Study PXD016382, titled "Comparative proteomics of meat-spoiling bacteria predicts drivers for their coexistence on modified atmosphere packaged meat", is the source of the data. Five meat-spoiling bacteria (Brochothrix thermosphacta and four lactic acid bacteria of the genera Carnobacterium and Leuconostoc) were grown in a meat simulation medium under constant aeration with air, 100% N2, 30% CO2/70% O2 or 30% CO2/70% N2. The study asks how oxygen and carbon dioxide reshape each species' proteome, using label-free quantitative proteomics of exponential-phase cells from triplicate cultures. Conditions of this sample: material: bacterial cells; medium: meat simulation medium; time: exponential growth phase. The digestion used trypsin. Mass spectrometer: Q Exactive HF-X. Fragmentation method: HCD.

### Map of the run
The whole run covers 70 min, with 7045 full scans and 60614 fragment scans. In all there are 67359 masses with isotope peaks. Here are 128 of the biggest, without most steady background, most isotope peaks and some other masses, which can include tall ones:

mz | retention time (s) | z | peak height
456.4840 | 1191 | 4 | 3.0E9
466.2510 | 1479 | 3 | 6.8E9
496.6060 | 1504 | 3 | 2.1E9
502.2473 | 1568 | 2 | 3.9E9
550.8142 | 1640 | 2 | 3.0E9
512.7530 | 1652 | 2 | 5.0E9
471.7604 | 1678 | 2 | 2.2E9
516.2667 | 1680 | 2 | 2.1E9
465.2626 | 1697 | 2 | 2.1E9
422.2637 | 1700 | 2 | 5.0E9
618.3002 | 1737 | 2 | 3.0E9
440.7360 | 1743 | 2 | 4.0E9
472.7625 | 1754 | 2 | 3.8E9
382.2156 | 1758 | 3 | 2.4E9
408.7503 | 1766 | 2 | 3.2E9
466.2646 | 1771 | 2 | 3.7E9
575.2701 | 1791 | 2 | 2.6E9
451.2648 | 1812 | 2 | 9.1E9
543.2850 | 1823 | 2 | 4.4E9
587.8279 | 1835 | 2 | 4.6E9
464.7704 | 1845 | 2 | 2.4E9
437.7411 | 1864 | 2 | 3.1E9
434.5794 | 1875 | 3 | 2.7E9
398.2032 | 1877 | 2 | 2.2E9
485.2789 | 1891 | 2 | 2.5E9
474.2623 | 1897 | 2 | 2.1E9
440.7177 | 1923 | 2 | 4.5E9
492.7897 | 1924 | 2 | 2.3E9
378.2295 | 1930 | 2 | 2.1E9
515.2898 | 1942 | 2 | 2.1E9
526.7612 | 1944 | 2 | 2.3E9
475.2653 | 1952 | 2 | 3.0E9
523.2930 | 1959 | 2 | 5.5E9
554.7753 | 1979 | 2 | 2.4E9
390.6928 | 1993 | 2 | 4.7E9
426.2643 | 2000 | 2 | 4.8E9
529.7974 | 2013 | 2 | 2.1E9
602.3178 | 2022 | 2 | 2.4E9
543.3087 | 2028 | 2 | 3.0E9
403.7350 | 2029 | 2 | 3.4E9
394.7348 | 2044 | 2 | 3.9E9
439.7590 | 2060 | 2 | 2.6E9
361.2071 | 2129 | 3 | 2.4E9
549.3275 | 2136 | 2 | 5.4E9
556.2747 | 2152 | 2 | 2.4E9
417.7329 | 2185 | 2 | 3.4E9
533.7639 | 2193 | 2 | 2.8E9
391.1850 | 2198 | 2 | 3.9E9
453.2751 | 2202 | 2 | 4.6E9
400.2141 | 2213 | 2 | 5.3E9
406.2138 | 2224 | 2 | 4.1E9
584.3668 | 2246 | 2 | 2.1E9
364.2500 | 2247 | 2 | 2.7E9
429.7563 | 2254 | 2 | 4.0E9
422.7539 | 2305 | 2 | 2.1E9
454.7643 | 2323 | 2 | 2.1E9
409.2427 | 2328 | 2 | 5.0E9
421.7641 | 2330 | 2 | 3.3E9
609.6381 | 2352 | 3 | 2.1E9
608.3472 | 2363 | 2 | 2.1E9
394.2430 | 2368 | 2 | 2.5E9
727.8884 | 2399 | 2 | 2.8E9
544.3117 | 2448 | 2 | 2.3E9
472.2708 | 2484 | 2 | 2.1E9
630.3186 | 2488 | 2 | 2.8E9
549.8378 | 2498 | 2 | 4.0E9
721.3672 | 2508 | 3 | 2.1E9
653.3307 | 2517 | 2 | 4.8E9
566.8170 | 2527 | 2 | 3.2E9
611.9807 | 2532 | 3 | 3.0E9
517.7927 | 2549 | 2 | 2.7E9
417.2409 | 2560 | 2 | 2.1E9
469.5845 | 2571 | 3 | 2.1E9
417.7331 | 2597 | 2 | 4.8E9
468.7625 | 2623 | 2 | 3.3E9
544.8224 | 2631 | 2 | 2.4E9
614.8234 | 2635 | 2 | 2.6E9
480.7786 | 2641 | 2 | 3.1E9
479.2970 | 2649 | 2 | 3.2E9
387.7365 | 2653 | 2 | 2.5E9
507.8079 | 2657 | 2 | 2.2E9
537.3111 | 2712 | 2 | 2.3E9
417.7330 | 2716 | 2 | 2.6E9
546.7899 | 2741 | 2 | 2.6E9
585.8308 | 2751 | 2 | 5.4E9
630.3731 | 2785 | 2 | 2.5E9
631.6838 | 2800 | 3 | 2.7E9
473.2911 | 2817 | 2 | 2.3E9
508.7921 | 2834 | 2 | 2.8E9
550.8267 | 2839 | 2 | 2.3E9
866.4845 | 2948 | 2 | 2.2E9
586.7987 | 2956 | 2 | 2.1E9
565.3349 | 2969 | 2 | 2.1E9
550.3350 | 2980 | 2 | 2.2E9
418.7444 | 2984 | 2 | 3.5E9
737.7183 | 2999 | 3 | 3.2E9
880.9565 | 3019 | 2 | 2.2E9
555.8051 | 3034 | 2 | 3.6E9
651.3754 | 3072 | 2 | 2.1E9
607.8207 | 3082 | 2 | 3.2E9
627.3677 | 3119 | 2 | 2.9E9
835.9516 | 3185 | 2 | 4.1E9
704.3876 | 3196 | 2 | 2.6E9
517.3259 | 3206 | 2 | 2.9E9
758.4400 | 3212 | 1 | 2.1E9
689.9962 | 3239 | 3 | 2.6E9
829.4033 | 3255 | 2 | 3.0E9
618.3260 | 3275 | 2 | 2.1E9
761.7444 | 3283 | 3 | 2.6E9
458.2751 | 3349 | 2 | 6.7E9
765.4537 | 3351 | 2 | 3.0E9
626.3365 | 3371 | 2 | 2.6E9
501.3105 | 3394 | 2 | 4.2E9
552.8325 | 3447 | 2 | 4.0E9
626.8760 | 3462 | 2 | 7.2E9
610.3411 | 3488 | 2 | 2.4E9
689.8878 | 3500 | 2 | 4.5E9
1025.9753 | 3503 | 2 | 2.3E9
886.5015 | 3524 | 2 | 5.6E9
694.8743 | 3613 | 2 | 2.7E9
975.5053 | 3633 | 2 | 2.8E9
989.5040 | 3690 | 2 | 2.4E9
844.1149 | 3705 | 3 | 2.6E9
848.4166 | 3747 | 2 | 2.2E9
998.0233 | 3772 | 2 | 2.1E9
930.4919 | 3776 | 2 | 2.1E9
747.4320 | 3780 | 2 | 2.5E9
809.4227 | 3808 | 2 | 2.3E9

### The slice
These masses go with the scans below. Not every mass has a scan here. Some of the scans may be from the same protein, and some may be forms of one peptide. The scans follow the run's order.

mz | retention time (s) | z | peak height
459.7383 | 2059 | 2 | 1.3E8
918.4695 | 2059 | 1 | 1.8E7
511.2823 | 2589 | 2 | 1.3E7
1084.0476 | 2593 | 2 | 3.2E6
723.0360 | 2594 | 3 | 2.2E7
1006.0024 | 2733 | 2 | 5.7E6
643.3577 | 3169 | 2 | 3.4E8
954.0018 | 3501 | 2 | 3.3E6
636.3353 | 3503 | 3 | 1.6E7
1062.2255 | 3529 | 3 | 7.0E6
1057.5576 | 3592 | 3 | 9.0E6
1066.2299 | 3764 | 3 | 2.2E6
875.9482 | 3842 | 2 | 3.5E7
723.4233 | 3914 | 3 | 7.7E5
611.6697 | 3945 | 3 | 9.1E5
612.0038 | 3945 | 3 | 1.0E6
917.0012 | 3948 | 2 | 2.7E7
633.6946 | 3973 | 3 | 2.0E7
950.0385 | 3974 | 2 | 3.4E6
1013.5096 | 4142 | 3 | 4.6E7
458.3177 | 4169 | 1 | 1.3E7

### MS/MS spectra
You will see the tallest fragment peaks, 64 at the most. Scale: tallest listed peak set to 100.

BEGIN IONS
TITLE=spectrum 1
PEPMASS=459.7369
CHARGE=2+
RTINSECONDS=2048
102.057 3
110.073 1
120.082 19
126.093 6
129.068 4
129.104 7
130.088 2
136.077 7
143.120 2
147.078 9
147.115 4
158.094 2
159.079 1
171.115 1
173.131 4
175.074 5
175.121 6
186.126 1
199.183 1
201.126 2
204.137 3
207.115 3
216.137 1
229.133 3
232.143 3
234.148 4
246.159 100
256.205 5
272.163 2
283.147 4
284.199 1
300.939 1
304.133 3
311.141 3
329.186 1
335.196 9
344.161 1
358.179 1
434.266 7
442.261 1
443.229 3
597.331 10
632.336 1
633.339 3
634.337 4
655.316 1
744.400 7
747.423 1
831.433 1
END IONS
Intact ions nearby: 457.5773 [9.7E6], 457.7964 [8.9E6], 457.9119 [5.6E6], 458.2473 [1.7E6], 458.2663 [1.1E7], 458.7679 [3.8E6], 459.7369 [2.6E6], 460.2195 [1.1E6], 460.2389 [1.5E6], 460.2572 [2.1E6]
Shortlist:
* SSFYVTSK, 99%
Source protein: Aldo/keto reductase (C122C_1179, A0A9Q3SVG5)
Peak annotations:
  120.082 immonium F
  129.104 y1-18
  130.088 y1-17
  136.077 immonium Y
  147.078 a2
  147.115 y1
  175.074 b2
  216.137 y2-18
  234.148 y2
  304.133 b3-18
  335.196 y3
  434.266 y4
  597.331 y5
  744.400 y6
  831.433 y7

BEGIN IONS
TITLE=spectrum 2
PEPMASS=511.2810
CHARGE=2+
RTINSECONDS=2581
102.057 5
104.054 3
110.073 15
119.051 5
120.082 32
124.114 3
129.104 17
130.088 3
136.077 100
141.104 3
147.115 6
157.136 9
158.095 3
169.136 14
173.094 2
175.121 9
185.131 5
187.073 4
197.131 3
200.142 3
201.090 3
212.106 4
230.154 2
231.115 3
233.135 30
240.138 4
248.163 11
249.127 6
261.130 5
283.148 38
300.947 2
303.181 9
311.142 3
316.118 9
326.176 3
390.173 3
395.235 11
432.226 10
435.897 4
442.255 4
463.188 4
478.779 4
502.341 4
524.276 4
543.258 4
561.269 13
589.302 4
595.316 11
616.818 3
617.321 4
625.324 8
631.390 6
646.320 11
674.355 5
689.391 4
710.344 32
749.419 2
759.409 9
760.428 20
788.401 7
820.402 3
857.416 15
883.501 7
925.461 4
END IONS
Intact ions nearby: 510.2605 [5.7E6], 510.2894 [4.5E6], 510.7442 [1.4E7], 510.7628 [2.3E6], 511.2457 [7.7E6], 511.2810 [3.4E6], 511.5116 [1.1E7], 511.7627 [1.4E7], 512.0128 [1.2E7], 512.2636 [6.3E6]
Shortlist:
* M[Oxidation]IEETLLR selected as M+1, 50%
Source protein: Aldo/keto reductase (C122C_1179, A0A9Q3SVG5), if the peptide is right
Peak annotations:
  102.057 immonium E
  104.054 immonium M
  158.095 y1-17
  175.121 y1
  197.131 b2-64
  233.135 a2
  261.130 b2
  326.176 b3-64
  390.173 b3
  478.779 precursor-64^2
  502.341 y4
  631.390 y5
  760.428 y6

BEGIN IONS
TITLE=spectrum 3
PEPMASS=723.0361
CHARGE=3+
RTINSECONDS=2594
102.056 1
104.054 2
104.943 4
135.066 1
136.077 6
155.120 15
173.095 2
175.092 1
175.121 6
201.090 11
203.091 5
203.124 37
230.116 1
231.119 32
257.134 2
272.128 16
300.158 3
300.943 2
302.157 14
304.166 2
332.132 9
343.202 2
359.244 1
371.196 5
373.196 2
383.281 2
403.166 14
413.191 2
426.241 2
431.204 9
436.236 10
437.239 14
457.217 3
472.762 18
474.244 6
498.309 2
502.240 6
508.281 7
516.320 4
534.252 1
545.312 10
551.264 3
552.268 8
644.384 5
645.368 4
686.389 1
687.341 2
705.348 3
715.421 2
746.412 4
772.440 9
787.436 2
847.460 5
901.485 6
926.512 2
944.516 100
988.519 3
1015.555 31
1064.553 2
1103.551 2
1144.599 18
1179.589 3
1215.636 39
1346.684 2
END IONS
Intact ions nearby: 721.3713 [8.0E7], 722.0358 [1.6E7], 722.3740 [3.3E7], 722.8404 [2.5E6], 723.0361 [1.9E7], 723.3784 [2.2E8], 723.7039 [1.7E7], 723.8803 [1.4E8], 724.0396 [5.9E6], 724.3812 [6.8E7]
Shortlist:
* RLIDTSTNYDSEGAVGEAIR, 90%
Source protein: Aldo/keto reductase (C122C_1179, A0A9Q3SVG5)
Peak annotations:
  102.056 immonium E
  136.077 immonium Y
  175.121 y1
  359.244 y3
  383.281 b3
  498.309 b4
  545.312 y5
  644.384 y6
  686.389 b6
  715.421 y7
  772.440 y8
  787.436 b7
  901.485 b8
  988.519 y10
  1064.553 b9
  1103.551 y11
  1179.589 b10

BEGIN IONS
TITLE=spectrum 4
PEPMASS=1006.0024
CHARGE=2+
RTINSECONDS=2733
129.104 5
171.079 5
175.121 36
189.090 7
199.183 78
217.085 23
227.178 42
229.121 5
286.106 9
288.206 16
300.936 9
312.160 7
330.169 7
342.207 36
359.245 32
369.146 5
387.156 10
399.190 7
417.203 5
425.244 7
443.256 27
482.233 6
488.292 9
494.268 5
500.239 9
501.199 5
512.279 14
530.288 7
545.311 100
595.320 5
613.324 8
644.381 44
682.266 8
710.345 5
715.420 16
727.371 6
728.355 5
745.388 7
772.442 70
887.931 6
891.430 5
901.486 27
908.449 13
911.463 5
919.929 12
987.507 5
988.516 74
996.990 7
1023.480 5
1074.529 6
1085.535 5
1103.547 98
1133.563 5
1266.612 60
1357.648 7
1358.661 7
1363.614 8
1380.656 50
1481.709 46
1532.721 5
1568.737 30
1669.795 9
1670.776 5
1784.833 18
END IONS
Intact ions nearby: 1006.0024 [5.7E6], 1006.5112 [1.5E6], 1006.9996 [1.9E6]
Compared with scan 3, this peptide measures about 156.10 Da lighter. The peaks in common include that scan's y1, y3, y5, y6, y7, y8, y10 and y11. Shifted by that mass: scan 3's b3 to 227.178 (b2 here), b4 to 342.207 (b3 here), b6 to 530.288 (b5 here), b8 to 745.388 (b7 here), b9 to 908.449 (b8 here).
Shortlist:
* LIDTSTNYDSEGAVGEAIR, 99%
Source protein: Aldo/keto reductase (C122C_1179, A0A9Q3SVG5)
Peak annotations:
  171.079 int TS-18
  175.121 y1
  189.090 int TS
  199.183 a2
  217.085 int DT
  227.178 b2
  229.121 int ID
  288.206 y2
  312.160 int IDT-18
  330.169 int IDT
  342.207 b3
  359.245 y3
  417.203 int IDTS
  425.244 b4-18
  443.256 b4
  488.292 y4
  512.279 b5-18
  530.288 b5
  545.311 y5
  613.324 b6-18
  644.381 y6
  715.420 y7
  727.371 b7-18
  728.355 b7-17
  745.388 b7
  772.442 y8
  891.430 b8-17
  901.486 y9
  908.449 b8
  988.516 y10
  996.990 precursor-18^2
  1023.480 b9
  1085.535 y11-18
  1103.547 y11
  1266.612 y12
  1380.656 y13
  1481.709 y14
  1568.737 y15
  1669.795 y16
  1784.833 y17

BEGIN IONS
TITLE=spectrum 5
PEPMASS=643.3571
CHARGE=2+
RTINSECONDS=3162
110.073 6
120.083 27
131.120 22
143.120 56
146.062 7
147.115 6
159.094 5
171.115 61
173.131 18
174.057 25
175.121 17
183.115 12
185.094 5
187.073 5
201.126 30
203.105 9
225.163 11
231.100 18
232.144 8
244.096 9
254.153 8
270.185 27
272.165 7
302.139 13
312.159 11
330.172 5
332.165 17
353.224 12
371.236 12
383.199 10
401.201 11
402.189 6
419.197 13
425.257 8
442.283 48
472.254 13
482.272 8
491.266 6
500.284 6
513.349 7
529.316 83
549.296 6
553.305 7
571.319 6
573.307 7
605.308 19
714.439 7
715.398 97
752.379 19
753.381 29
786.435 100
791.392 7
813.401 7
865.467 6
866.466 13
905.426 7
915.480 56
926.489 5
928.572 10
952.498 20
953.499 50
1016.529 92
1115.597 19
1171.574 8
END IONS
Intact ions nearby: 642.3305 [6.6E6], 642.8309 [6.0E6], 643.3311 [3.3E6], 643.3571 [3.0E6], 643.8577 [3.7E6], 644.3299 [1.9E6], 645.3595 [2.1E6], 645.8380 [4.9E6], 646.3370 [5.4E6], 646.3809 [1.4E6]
Shortlist:
* GIVTEAWSPLGR, 99%
Source protein: a variant or close relative of Aldo/keto reductase (C122C_1179, A0A9Q3SVG5)
Peak annotations:
  143.120 a2
  159.094 immonium W
  171.115 b2
  173.131 int VT-28
  175.121 y1
  183.115 int VT-18
  185.094 int SP
  201.126 int VT
  203.105 int TE-28
  231.100 int TE
  232.144 y2
  270.185 b3
  302.139 int TEA
  312.159 int VTE-18
  330.172 int VTE
  353.224 b4-18
  371.236 b4
  425.257 y4-17
  442.283 y4
  482.272 b5-18
  529.316 y5
  549.296 y10-18^2
  553.305 b6-18
  571.319 b6
  715.398 y6
  786.435 y7
  915.480 y8
  1016.529 y9
  1115.597 y10
Probably mixed in: QFSHLEAIVNSMTPAER (3+, m/z 644.00): y4 472.254, y5 573.307, b7 813.401, y8 905.426, b8 926.489

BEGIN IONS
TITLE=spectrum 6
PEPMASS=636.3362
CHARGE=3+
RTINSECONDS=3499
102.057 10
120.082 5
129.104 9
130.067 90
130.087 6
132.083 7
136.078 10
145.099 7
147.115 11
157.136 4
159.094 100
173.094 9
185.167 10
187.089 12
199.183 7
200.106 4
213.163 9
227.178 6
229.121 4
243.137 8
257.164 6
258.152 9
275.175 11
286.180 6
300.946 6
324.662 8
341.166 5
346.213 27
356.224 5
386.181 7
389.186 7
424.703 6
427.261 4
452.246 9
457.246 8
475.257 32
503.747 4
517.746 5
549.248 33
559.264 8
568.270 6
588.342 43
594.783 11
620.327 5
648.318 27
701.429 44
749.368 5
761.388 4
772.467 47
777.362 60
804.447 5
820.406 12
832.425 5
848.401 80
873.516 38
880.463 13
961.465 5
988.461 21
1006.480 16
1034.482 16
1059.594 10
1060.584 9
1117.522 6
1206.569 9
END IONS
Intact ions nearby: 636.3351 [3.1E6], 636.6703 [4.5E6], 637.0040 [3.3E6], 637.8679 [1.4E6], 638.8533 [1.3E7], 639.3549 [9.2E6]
Shortlist:
* RDNYVEAWTALIEAQK, 99%
Source protein: Aldo/keto reductase (C122C_1179, A0A9Q3SVG5)
Peak annotations:
  102.057 immonium E
  129.104 y1-18
  130.087 y1-17
  136.078 immonium Y
  145.099 int TA-28
  147.115 y1
  159.094 immonium W
  173.094 int TA
  199.183 int LI-28
  200.106 int AQ
  227.178 int LI
  229.121 int VE
  243.137 int IE
  257.164 y2-18
  258.152 y2-17
  275.175 y2
  286.180 int TAL
  324.662 b5^2
  346.213 y3
  356.224 int LIE
  386.181 b3
  389.186 b6^2
  424.703 b7^2
  427.261 int ALIE
  457.246 y4-18
  475.257 y4
  517.746 b8^2
  549.248 b4
  559.264 b9-18^2
  568.270 b9^2
  588.342 y5
  594.783 b10-18^2
  620.327 a5
  648.318 b5
  701.429 y6
  749.368 a6
  772.467 y7
  777.362 b6
  820.406 a7
  848.401 b7
  873.516 y8
  1034.482 b8
  1059.594 y9
  1117.522 b9-18
  1206.569 b10

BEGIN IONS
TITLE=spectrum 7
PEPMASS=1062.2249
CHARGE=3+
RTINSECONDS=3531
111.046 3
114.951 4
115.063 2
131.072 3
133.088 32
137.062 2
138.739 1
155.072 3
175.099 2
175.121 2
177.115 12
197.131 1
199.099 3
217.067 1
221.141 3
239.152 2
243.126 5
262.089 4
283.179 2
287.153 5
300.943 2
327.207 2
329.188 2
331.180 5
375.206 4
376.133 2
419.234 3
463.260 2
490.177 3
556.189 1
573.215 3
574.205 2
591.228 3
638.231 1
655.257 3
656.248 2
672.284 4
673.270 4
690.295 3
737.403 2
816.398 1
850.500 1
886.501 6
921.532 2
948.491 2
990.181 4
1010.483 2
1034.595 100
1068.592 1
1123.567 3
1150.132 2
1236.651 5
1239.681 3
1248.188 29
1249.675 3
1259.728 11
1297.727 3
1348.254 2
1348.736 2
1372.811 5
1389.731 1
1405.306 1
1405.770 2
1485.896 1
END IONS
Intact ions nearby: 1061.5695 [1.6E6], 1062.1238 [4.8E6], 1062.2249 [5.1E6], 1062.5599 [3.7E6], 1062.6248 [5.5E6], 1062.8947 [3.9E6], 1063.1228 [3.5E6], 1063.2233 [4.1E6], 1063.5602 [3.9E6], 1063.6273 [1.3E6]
Shortlist:
* M[Oxidation]NNNTVPVYNLNDGHILPQIALGTYQIR, 99%
Source protein: Aldo/keto reductase (C122C_1179, A0A9Q3SVG5)
Peak annotations:
  175.121 y1
  197.131 int VP
  262.089 b2
  376.133 b3
  490.177 b4
  573.215 b5-18
  574.205 b5-17
  591.228 b5
  672.284 b6-18
  673.270 b6-17
  690.295 b6
  737.403 y6
  921.532 y8
  1068.592 y19^2
  1123.567 b20-18^2
  1150.132 y20^2
  1239.681 y22-17^2
  1248.188 y22^2
  1259.728 y11
  1297.727 y23^2
  1348.254 y24^2
  1372.811 y12
  1485.896 y13

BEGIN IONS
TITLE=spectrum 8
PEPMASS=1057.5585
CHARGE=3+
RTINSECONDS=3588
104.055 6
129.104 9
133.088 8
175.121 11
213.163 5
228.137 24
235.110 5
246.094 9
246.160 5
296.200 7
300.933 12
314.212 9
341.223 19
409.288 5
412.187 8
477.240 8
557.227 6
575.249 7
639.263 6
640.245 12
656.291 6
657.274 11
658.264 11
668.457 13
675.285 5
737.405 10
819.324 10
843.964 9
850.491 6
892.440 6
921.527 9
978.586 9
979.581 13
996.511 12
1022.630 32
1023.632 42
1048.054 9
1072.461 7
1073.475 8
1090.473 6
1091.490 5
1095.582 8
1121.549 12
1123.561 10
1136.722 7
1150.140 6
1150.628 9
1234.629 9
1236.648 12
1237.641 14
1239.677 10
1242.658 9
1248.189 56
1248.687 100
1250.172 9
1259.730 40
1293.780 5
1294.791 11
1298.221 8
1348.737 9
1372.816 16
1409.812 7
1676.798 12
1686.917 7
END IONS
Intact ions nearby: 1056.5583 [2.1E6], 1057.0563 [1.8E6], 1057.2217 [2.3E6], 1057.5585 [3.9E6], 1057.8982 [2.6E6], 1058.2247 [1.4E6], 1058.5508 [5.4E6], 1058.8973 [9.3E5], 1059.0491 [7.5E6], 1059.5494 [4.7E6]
Shortlist:
* MNNNTVPVYN[Deamidated]LNDGHILPQIALGTYQIR selected as M+1, 45%
* MNNNTVPVYNLN[Deamidated]DGHILPQIALGTYQIR selected as M+1, 40%
Source protein: Aldo/keto reductase (C122C_1179, A0A9Q3SVG5)
Peak annotations (first sequence):
  104.055 immonium M
  175.121 y1
  246.094 b2
  296.200 int VPV
  557.227 b5-18
  656.291 b6-18
  657.274 b6-17
  737.405 y6
  850.491 y7
  921.527 y8
  1150.628 y20^2
  1236.648 b23-18^2
  1239.677 y22-18^2
  1248.687 y22^2
  1259.730 y11
  1298.221 y23^2
  1348.737 y24^2
  1372.816 y12

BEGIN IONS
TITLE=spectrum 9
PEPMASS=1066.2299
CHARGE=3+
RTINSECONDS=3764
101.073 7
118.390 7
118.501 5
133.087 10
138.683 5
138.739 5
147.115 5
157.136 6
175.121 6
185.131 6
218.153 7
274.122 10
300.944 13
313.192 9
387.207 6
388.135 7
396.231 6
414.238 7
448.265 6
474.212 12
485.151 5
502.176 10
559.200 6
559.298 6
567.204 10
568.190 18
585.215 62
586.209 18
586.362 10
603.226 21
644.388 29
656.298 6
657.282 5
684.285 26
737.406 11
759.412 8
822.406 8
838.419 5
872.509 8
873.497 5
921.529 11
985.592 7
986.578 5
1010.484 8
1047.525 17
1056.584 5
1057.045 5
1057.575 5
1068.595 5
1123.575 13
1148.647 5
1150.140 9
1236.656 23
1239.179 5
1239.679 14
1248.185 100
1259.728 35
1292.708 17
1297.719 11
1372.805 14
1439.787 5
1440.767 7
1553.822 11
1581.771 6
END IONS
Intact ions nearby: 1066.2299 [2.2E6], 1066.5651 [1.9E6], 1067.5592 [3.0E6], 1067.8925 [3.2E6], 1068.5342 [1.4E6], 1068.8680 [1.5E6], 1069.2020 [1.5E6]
Shortlist:
* [Formyl]-MNNNTVPVYNLNDGHILPQIALGTYQIR, 40%
Source protein: Aldo/keto reductase (C122C_1179, A0A9Q3SVG5), if the peptide is right
Peak annotations:
  101.073 immonium Q
  157.136 int IA-28
  175.121 y1
  185.131 int IA
  313.192 int QIA
  388.135 b3
  485.151 b4-17
  502.176 b4
  585.215 b5-18
  586.209 b5-17
  603.226 b5
  684.285 b6-18
  737.406 y6
  921.529 y8
  1068.595 y19^2
  1150.140 y20^2
  1239.179 y22-18^2
  1239.679 y22-17^2
  1248.185 y22^2
  1259.728 y11
  1297.719 y23^2
  1372.805 y12

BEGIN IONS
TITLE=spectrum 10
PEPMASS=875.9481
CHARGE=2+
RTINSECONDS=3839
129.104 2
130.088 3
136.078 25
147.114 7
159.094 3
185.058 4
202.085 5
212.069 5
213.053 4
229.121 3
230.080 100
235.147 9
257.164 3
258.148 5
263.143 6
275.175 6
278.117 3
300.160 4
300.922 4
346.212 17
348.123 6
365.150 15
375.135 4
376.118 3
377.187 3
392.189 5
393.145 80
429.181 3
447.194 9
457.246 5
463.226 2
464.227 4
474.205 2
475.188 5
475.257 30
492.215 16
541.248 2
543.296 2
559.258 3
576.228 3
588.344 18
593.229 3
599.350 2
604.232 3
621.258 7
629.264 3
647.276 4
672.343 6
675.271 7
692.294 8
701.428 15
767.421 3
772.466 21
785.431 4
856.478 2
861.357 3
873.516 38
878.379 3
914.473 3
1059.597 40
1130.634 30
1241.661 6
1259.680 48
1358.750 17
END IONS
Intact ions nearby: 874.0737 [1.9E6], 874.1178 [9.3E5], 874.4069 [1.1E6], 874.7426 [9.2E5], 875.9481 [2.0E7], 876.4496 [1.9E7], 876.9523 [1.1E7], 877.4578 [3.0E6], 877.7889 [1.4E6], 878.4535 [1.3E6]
Against scan 6, the neutral mass is about 156.11 Da lighter. The peaks in common include scan 6's y2, y3, y4, y5, y6, y7, y8 and y9. Moved by the same mass: scan 6's b3 to 230.080 (b2 here), b4 to 393.145 (b3 here), b5 to 492.215 (b4 here), b6 to 621.258 (b5 here), b7 to 692.294 (b6 here).
Shortlist:
* DNYVEAWTALIEAQK, 99%
Source protein: Aldo/keto reductase (C122C_1179, A0A9Q3SVG5)
Peak annotations:
  129.104 y1-18
  130.088 y1-17
  136.078 immonium Y
  147.114 y1
  159.094 immonium W
  202.085 a2
  212.069 b2-18
  213.053 b2-17
  229.121 int VE
  230.080 b2
  235.147 int YV-28
  257.164 y2-18
  258.148 y2-17
  263.143 int YV
  275.175 y2
  278.117 int NY
  300.160 int VEA
  346.212 y3
  365.150 a3
  375.135 b3-18
  376.118 b3-17
  377.187 int NYV
  392.189 int YVE
  393.145 b3
  457.246 y4-18
  463.226 int YVEA
  474.205 b4-18
  475.188 b4-17
  475.257 y4
  492.215 b4
  588.344 y5
  604.232 b5-17
  621.258 b5
  675.271 b6-17
  692.294 b6
  701.428 y6
  772.466 y7
  861.357 b7-17
  873.516 y8
  878.379 b7
  1059.597 y9
  1130.634 y10
  1241.661 y11-18
  1259.680 y11
  1358.750 y12

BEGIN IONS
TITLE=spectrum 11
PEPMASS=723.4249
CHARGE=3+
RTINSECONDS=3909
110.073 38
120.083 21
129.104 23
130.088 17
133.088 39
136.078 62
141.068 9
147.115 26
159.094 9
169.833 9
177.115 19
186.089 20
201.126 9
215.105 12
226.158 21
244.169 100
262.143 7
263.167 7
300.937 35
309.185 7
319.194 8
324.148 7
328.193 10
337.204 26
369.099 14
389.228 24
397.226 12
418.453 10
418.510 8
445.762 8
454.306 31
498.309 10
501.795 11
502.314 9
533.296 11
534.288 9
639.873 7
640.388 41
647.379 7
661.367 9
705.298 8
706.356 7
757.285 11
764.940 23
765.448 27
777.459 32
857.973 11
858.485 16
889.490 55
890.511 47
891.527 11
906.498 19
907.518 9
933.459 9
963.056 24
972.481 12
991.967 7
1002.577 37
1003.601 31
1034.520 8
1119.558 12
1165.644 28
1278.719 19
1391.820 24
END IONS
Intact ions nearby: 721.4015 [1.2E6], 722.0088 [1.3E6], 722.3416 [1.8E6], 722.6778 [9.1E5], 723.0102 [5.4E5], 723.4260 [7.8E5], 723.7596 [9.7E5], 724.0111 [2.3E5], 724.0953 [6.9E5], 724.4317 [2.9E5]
Shortlist:
* LRLDYLDLYLIHWPLPK, 99%
Source protein: Aldo/keto reductase (C122C_1179, A0A9Q3SVG5)
Peak annotations:
  110.073 immonium H
  129.104 y1-18
  130.088 y1-17
  136.078 immonium Y
  147.115 y1
  159.094 immonium W
  226.158 y2-18
  244.169 y2
  324.148 int HW
  389.228 y6^2
  397.226 int WPL
  445.762 y7^2
  454.306 y4
  498.309 b4
  501.795 b8^2
  502.314 y8^2
  534.288 int IHWP
  639.873 b10^2
  640.388 y5
  661.367 b5
  764.940 b12^2
  765.448 b12^2 M+1
  777.459 y6
  857.973 b13^2
  889.490 b7
  906.498 b14^2
  963.056 b15^2
  1002.577 b8
  1003.601 y8
  1165.644 b9
  1278.719 b10
  1391.820 b11

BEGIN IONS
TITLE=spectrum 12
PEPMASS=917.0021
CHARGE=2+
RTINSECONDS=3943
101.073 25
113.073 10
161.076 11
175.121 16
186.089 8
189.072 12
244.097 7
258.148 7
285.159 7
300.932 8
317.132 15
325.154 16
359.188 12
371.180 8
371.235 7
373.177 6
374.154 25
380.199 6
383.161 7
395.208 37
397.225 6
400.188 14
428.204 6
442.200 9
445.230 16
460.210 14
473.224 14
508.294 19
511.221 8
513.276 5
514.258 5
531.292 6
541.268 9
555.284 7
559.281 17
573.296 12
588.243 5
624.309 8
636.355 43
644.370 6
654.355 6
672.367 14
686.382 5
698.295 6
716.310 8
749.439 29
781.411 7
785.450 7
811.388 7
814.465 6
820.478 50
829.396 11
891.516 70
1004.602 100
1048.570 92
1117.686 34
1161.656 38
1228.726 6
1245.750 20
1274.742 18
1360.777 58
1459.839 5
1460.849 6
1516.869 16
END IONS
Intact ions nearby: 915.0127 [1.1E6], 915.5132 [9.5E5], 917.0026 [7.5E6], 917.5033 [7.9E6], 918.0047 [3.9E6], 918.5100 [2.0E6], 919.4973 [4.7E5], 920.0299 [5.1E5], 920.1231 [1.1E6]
Shortlist:
* GMQGVDQILAAIQIGYR, 99%
Source protein: Aldo/keto reductase (C122C_1179, A0A9Q3SVG5)
Peak annotations:
  101.073 immonium Q
  161.076 a2
  175.121 y1
  186.089 int QG
  189.072 b2
  244.097 int DQ
  285.159 int QGV
  317.132 b3
  374.154 b4
  395.208 y3
  400.188 int QGVD
  445.230 a5
  473.224 b5
  508.294 y4
  636.355 y5
  698.295 b7-18
  716.310 b7
  749.439 y6
  811.388 b8-18
  820.478 y7
  829.396 b8
  891.516 y8
  1004.602 y9
  1117.686 y10
  1228.726 y11-17
  1245.750 y11
  1360.777 y12
  1459.839 y13
  1460.849 y13 M+1
  1516.869 y14

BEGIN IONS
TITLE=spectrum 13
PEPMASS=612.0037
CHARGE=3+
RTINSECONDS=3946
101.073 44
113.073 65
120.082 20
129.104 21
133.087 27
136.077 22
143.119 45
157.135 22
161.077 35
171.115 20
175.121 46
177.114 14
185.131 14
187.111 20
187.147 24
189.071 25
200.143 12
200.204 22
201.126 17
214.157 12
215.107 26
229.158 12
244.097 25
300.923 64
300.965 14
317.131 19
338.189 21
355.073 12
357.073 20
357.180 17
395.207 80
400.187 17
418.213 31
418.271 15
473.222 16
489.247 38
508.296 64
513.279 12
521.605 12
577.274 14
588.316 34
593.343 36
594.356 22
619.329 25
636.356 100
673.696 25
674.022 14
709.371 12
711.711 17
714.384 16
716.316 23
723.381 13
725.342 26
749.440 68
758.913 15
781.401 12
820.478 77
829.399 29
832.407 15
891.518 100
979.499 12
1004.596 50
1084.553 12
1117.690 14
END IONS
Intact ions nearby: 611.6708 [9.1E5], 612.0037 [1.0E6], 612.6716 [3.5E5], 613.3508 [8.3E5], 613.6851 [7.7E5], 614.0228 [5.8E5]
Shortlist:
* GMQGVDQILAAIQIGYR selected as M+1, 99%
Source protein: Aldo/keto reductase (C122C_1179, A0A9Q3SVG5)
Peak annotations:
  101.073 immonium Q
  136.077 immonium Y
  143.119 int IG-28
  157.135 int LA-28
  161.077 a2
  171.115 int IG
  175.121 y1
  185.131 int LA
  187.111 int VD-28
  189.071 b2
  215.107 int VD
  244.097 int DQ
  317.131 b3
  338.189 y2
  357.180 int DQI
  395.207 y3
  400.187 int QGVD
  473.222 b5
  508.296 y4
  619.329 y5-17
  636.356 y5
  716.316 b7
  749.440 y6
  820.478 y7
  829.399 b8
  891.518 y8
  1004.596 y9
  1084.553 b11
  1117.690 y10

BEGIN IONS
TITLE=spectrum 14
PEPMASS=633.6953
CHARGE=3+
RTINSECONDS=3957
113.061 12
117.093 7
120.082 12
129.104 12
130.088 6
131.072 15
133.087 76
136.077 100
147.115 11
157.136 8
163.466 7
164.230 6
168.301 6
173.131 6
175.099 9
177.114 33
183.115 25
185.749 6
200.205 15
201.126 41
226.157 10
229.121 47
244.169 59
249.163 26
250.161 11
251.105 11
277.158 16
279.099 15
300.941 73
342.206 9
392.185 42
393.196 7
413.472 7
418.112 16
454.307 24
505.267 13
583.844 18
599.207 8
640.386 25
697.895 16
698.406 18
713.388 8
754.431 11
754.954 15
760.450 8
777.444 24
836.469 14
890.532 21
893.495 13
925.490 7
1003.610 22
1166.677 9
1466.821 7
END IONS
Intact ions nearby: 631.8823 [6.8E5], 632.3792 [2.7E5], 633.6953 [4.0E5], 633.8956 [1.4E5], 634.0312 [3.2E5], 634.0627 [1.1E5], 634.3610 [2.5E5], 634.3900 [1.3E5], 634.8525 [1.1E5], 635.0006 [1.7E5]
Against scan 11, the neutral mass is about 269.19 Da lighter. The peaks in common include scan 11's y1, y2, y4, y5, y6 and y8. Shifted by that mass: that scan's b4 to 229.121 (b2 here), b5 to 392.185 (b3 here).
Shortlist:
* LDYLDLYLIHWPLPK, 99%
Source protein: Aldo/keto reductase (C122C_1179, A0A9Q3SVG5)
Peak annotations:
  129.104 y1-18
  130.088 y1-17
  136.077 immonium Y
  147.115 y1
  201.126 a2
  226.157 y2-18
  229.121 b2
  244.169 y2
  249.163 int YL-28
  251.105 int DY-28
  277.158 int YL
  279.099 int DY
  342.206 int LDL
  392.185 b3
  454.307 y4
  505.267 b4
  583.844 y9^2
  640.386 y5
  697.895 y11^2
  754.431 y12^2
  777.444 y6
  890.532 y7
  893.495 y14^2
  1003.610 y8
  1166.677 y9

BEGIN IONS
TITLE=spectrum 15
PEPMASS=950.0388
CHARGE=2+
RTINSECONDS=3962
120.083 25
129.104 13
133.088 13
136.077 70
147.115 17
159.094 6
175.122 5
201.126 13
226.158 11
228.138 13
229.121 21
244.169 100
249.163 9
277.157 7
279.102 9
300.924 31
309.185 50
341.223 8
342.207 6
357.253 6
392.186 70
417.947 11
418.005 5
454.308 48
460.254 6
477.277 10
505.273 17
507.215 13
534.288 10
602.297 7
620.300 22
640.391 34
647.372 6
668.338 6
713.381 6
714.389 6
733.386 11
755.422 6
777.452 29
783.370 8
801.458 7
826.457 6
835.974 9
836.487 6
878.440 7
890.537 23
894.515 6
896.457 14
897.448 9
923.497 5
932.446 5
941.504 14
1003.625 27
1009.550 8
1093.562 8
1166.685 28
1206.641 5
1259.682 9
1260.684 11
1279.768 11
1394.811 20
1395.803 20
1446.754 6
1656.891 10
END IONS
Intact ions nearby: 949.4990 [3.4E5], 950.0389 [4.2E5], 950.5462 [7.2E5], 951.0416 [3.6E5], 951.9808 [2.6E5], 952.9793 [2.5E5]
Same neutral mass as scan 14, at another charge and at about the same time. Recurring here: that scan's y1, y2, y4, y5, y6, y7, y8 and y9.
Shortlist:
* LDYLDLYLIHWPLPK, 99%
Source protein: Aldo/keto reductase (C122C_1179, A0A9Q3SVG5)
Peak annotations:
  129.104 y1-18
  136.077 immonium Y
  147.115 y1
  159.094 immonium W
  201.126 a2
  226.158 y2-18
  229.121 b2
  244.169 y2
  249.163 int YL-28
  277.157 int YL
  279.102 int DY
  342.207 int LDL
  357.253 y3
  392.186 b3
  454.308 y4
  477.277 a4
  505.273 b4
  507.215 int DYLD
  534.288 int IHWP
  602.297 b5-18
  620.300 b5
  640.391 y5
  714.389 b11-18^2
  733.386 b6
  777.452 y6
  835.974 y13^2
  878.440 b7-18
  890.537 y7
  896.457 b7
  1003.625 y8
  1166.685 y9
  1259.682 b10
  1260.684 b10 M+1
  1279.768 y10
  1394.811 y11
  1395.803 y11 M+1

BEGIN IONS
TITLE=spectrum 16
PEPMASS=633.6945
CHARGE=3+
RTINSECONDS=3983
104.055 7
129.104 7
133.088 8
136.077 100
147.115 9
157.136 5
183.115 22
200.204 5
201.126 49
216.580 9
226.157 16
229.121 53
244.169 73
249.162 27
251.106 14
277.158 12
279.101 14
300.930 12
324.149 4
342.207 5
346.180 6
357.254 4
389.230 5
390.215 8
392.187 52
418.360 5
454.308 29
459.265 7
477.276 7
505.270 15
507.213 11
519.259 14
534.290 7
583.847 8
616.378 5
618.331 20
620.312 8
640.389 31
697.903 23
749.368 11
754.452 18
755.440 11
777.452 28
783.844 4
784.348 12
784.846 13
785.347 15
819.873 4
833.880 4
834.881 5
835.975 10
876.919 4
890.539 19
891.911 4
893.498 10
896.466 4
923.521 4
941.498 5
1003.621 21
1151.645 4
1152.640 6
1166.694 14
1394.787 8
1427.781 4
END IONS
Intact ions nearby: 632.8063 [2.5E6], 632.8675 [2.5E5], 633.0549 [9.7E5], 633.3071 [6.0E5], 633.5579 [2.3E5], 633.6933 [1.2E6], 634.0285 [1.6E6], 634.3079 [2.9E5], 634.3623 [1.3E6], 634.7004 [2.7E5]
Same neutral mass as scan 15, at another charge and at about the same time. Shared peaks include scan 15's y4, y5, y6, y7, y8, y9, y11 and y13^2.
Shortlist:
* LDYLDLYLIHWPLPK, 99%
Source protein: Aldo/keto reductase (C122C_1179, A0A9Q3SVG5)
Peak annotations:
  129.104 y1-18
  136.077 immonium Y
  147.115 y1
  201.126 a2
  226.157 y2-18
  229.121 b2
  244.169 y2
  249.162 int YL-28
  251.106 int DY-28
  277.158 int YL
  279.101 int DY
  324.149 int HW
  342.207 int LDL
  357.254 y3
  389.230 y6^2
  392.187 b3
  454.308 y4
  477.276 a4
  505.270 b4
  507.213 int DYLD
  534.290 int IHWP
  583.847 y9^2
  640.389 y5
  697.903 y11^2
  754.452 y12^2
  777.452 y6
  835.975 y13^2
  890.539 y7
  893.498 y14^2
  1003.621 y8
  1166.694 y9
  1394.787 y11

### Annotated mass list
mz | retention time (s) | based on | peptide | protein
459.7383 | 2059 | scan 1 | SSFYVTSK | Aldo/keto reductase (A0A9Q3SVG5)
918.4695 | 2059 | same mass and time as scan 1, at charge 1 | SSFYVTSK | Aldo/keto reductase (A0A9Q3SVG5)
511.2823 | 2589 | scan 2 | M[Oxidation]IEETLLR selected as M+1 (only a guess) | Aldo/keto reductase (A0A9Q3SVG5), if the peptide is right
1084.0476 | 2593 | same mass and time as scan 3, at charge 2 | RLIDTSTNYDSEGAVGEAIR | Aldo/keto reductase (A0A9Q3SVG5)
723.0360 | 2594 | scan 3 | RLIDTSTNYDSEGAVGEAIR | Aldo/keto reductase (A0A9Q3SVG5)
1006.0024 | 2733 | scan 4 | LIDTSTNYDSEGAVGEAIR | Aldo/keto reductase (A0A9Q3SVG5)
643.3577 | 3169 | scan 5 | GIVTEAWSPLGR | a variant or close relative of Aldo/keto reductase (A0A9Q3SVG5)
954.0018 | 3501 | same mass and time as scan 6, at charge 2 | RDNYVEAWTALIEAQK | Aldo/keto reductase (A0A9Q3SVG5)
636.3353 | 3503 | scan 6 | RDNYVEAWTALIEAQK | Aldo/keto reductase (A0A9Q3SVG5)
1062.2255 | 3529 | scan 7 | M[Oxidation]NNNTVPVYNLNDGHILPQIALGTYQIR | Aldo/keto reductase (A0A9Q3SVG5)
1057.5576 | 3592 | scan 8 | MNNNTVPVYN[Deamidated]LNDGHILPQIALGTYQIR selected as M+1 (uncertain) | Aldo/keto reductase (A0A9Q3SVG5)
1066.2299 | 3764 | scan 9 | [Formyl]-MNNNTVPVYNLNDGHILPQIALGTYQIR (only a guess) | Aldo/keto reductase (A0A9Q3SVG5), if the peptide is right
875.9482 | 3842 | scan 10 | DNYVEAWTALIEAQK | Aldo/keto reductase (A0A9Q3SVG5)
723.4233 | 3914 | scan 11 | LRLDYLDLYLIHWPLPK | Aldo/keto reductase (A0A9Q3SVG5)
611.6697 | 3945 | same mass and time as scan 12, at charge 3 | GMQGVDQILAAIQIGYR | Aldo/keto reductase (A0A9Q3SVG5)
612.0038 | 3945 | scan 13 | GMQGVDQILAAIQIGYR selected as M+1 | Aldo/keto reductase (A0A9Q3SVG5)
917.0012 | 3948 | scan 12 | GMQGVDQILAAIQIGYR | Aldo/keto reductase (A0A9Q3SVG5)
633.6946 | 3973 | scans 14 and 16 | LDYLDLYLIHWPLPK | Aldo/keto reductase (A0A9Q3SVG5)
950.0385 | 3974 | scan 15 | LDYLDLYLIHWPLPK | Aldo/keto reductase (A0A9Q3SVG5)
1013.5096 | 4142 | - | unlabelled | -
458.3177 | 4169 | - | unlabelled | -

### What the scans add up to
- Scans 1, 3, 4, 5, 6, 7, 8, 10, 11, 12, 13, 14, 15 and 16: 10 peptides of Aldo/keto reductase (C122C_1179, A0A9Q3SVG5) or of its close relatives. Scans 2 and 9 may belong here too.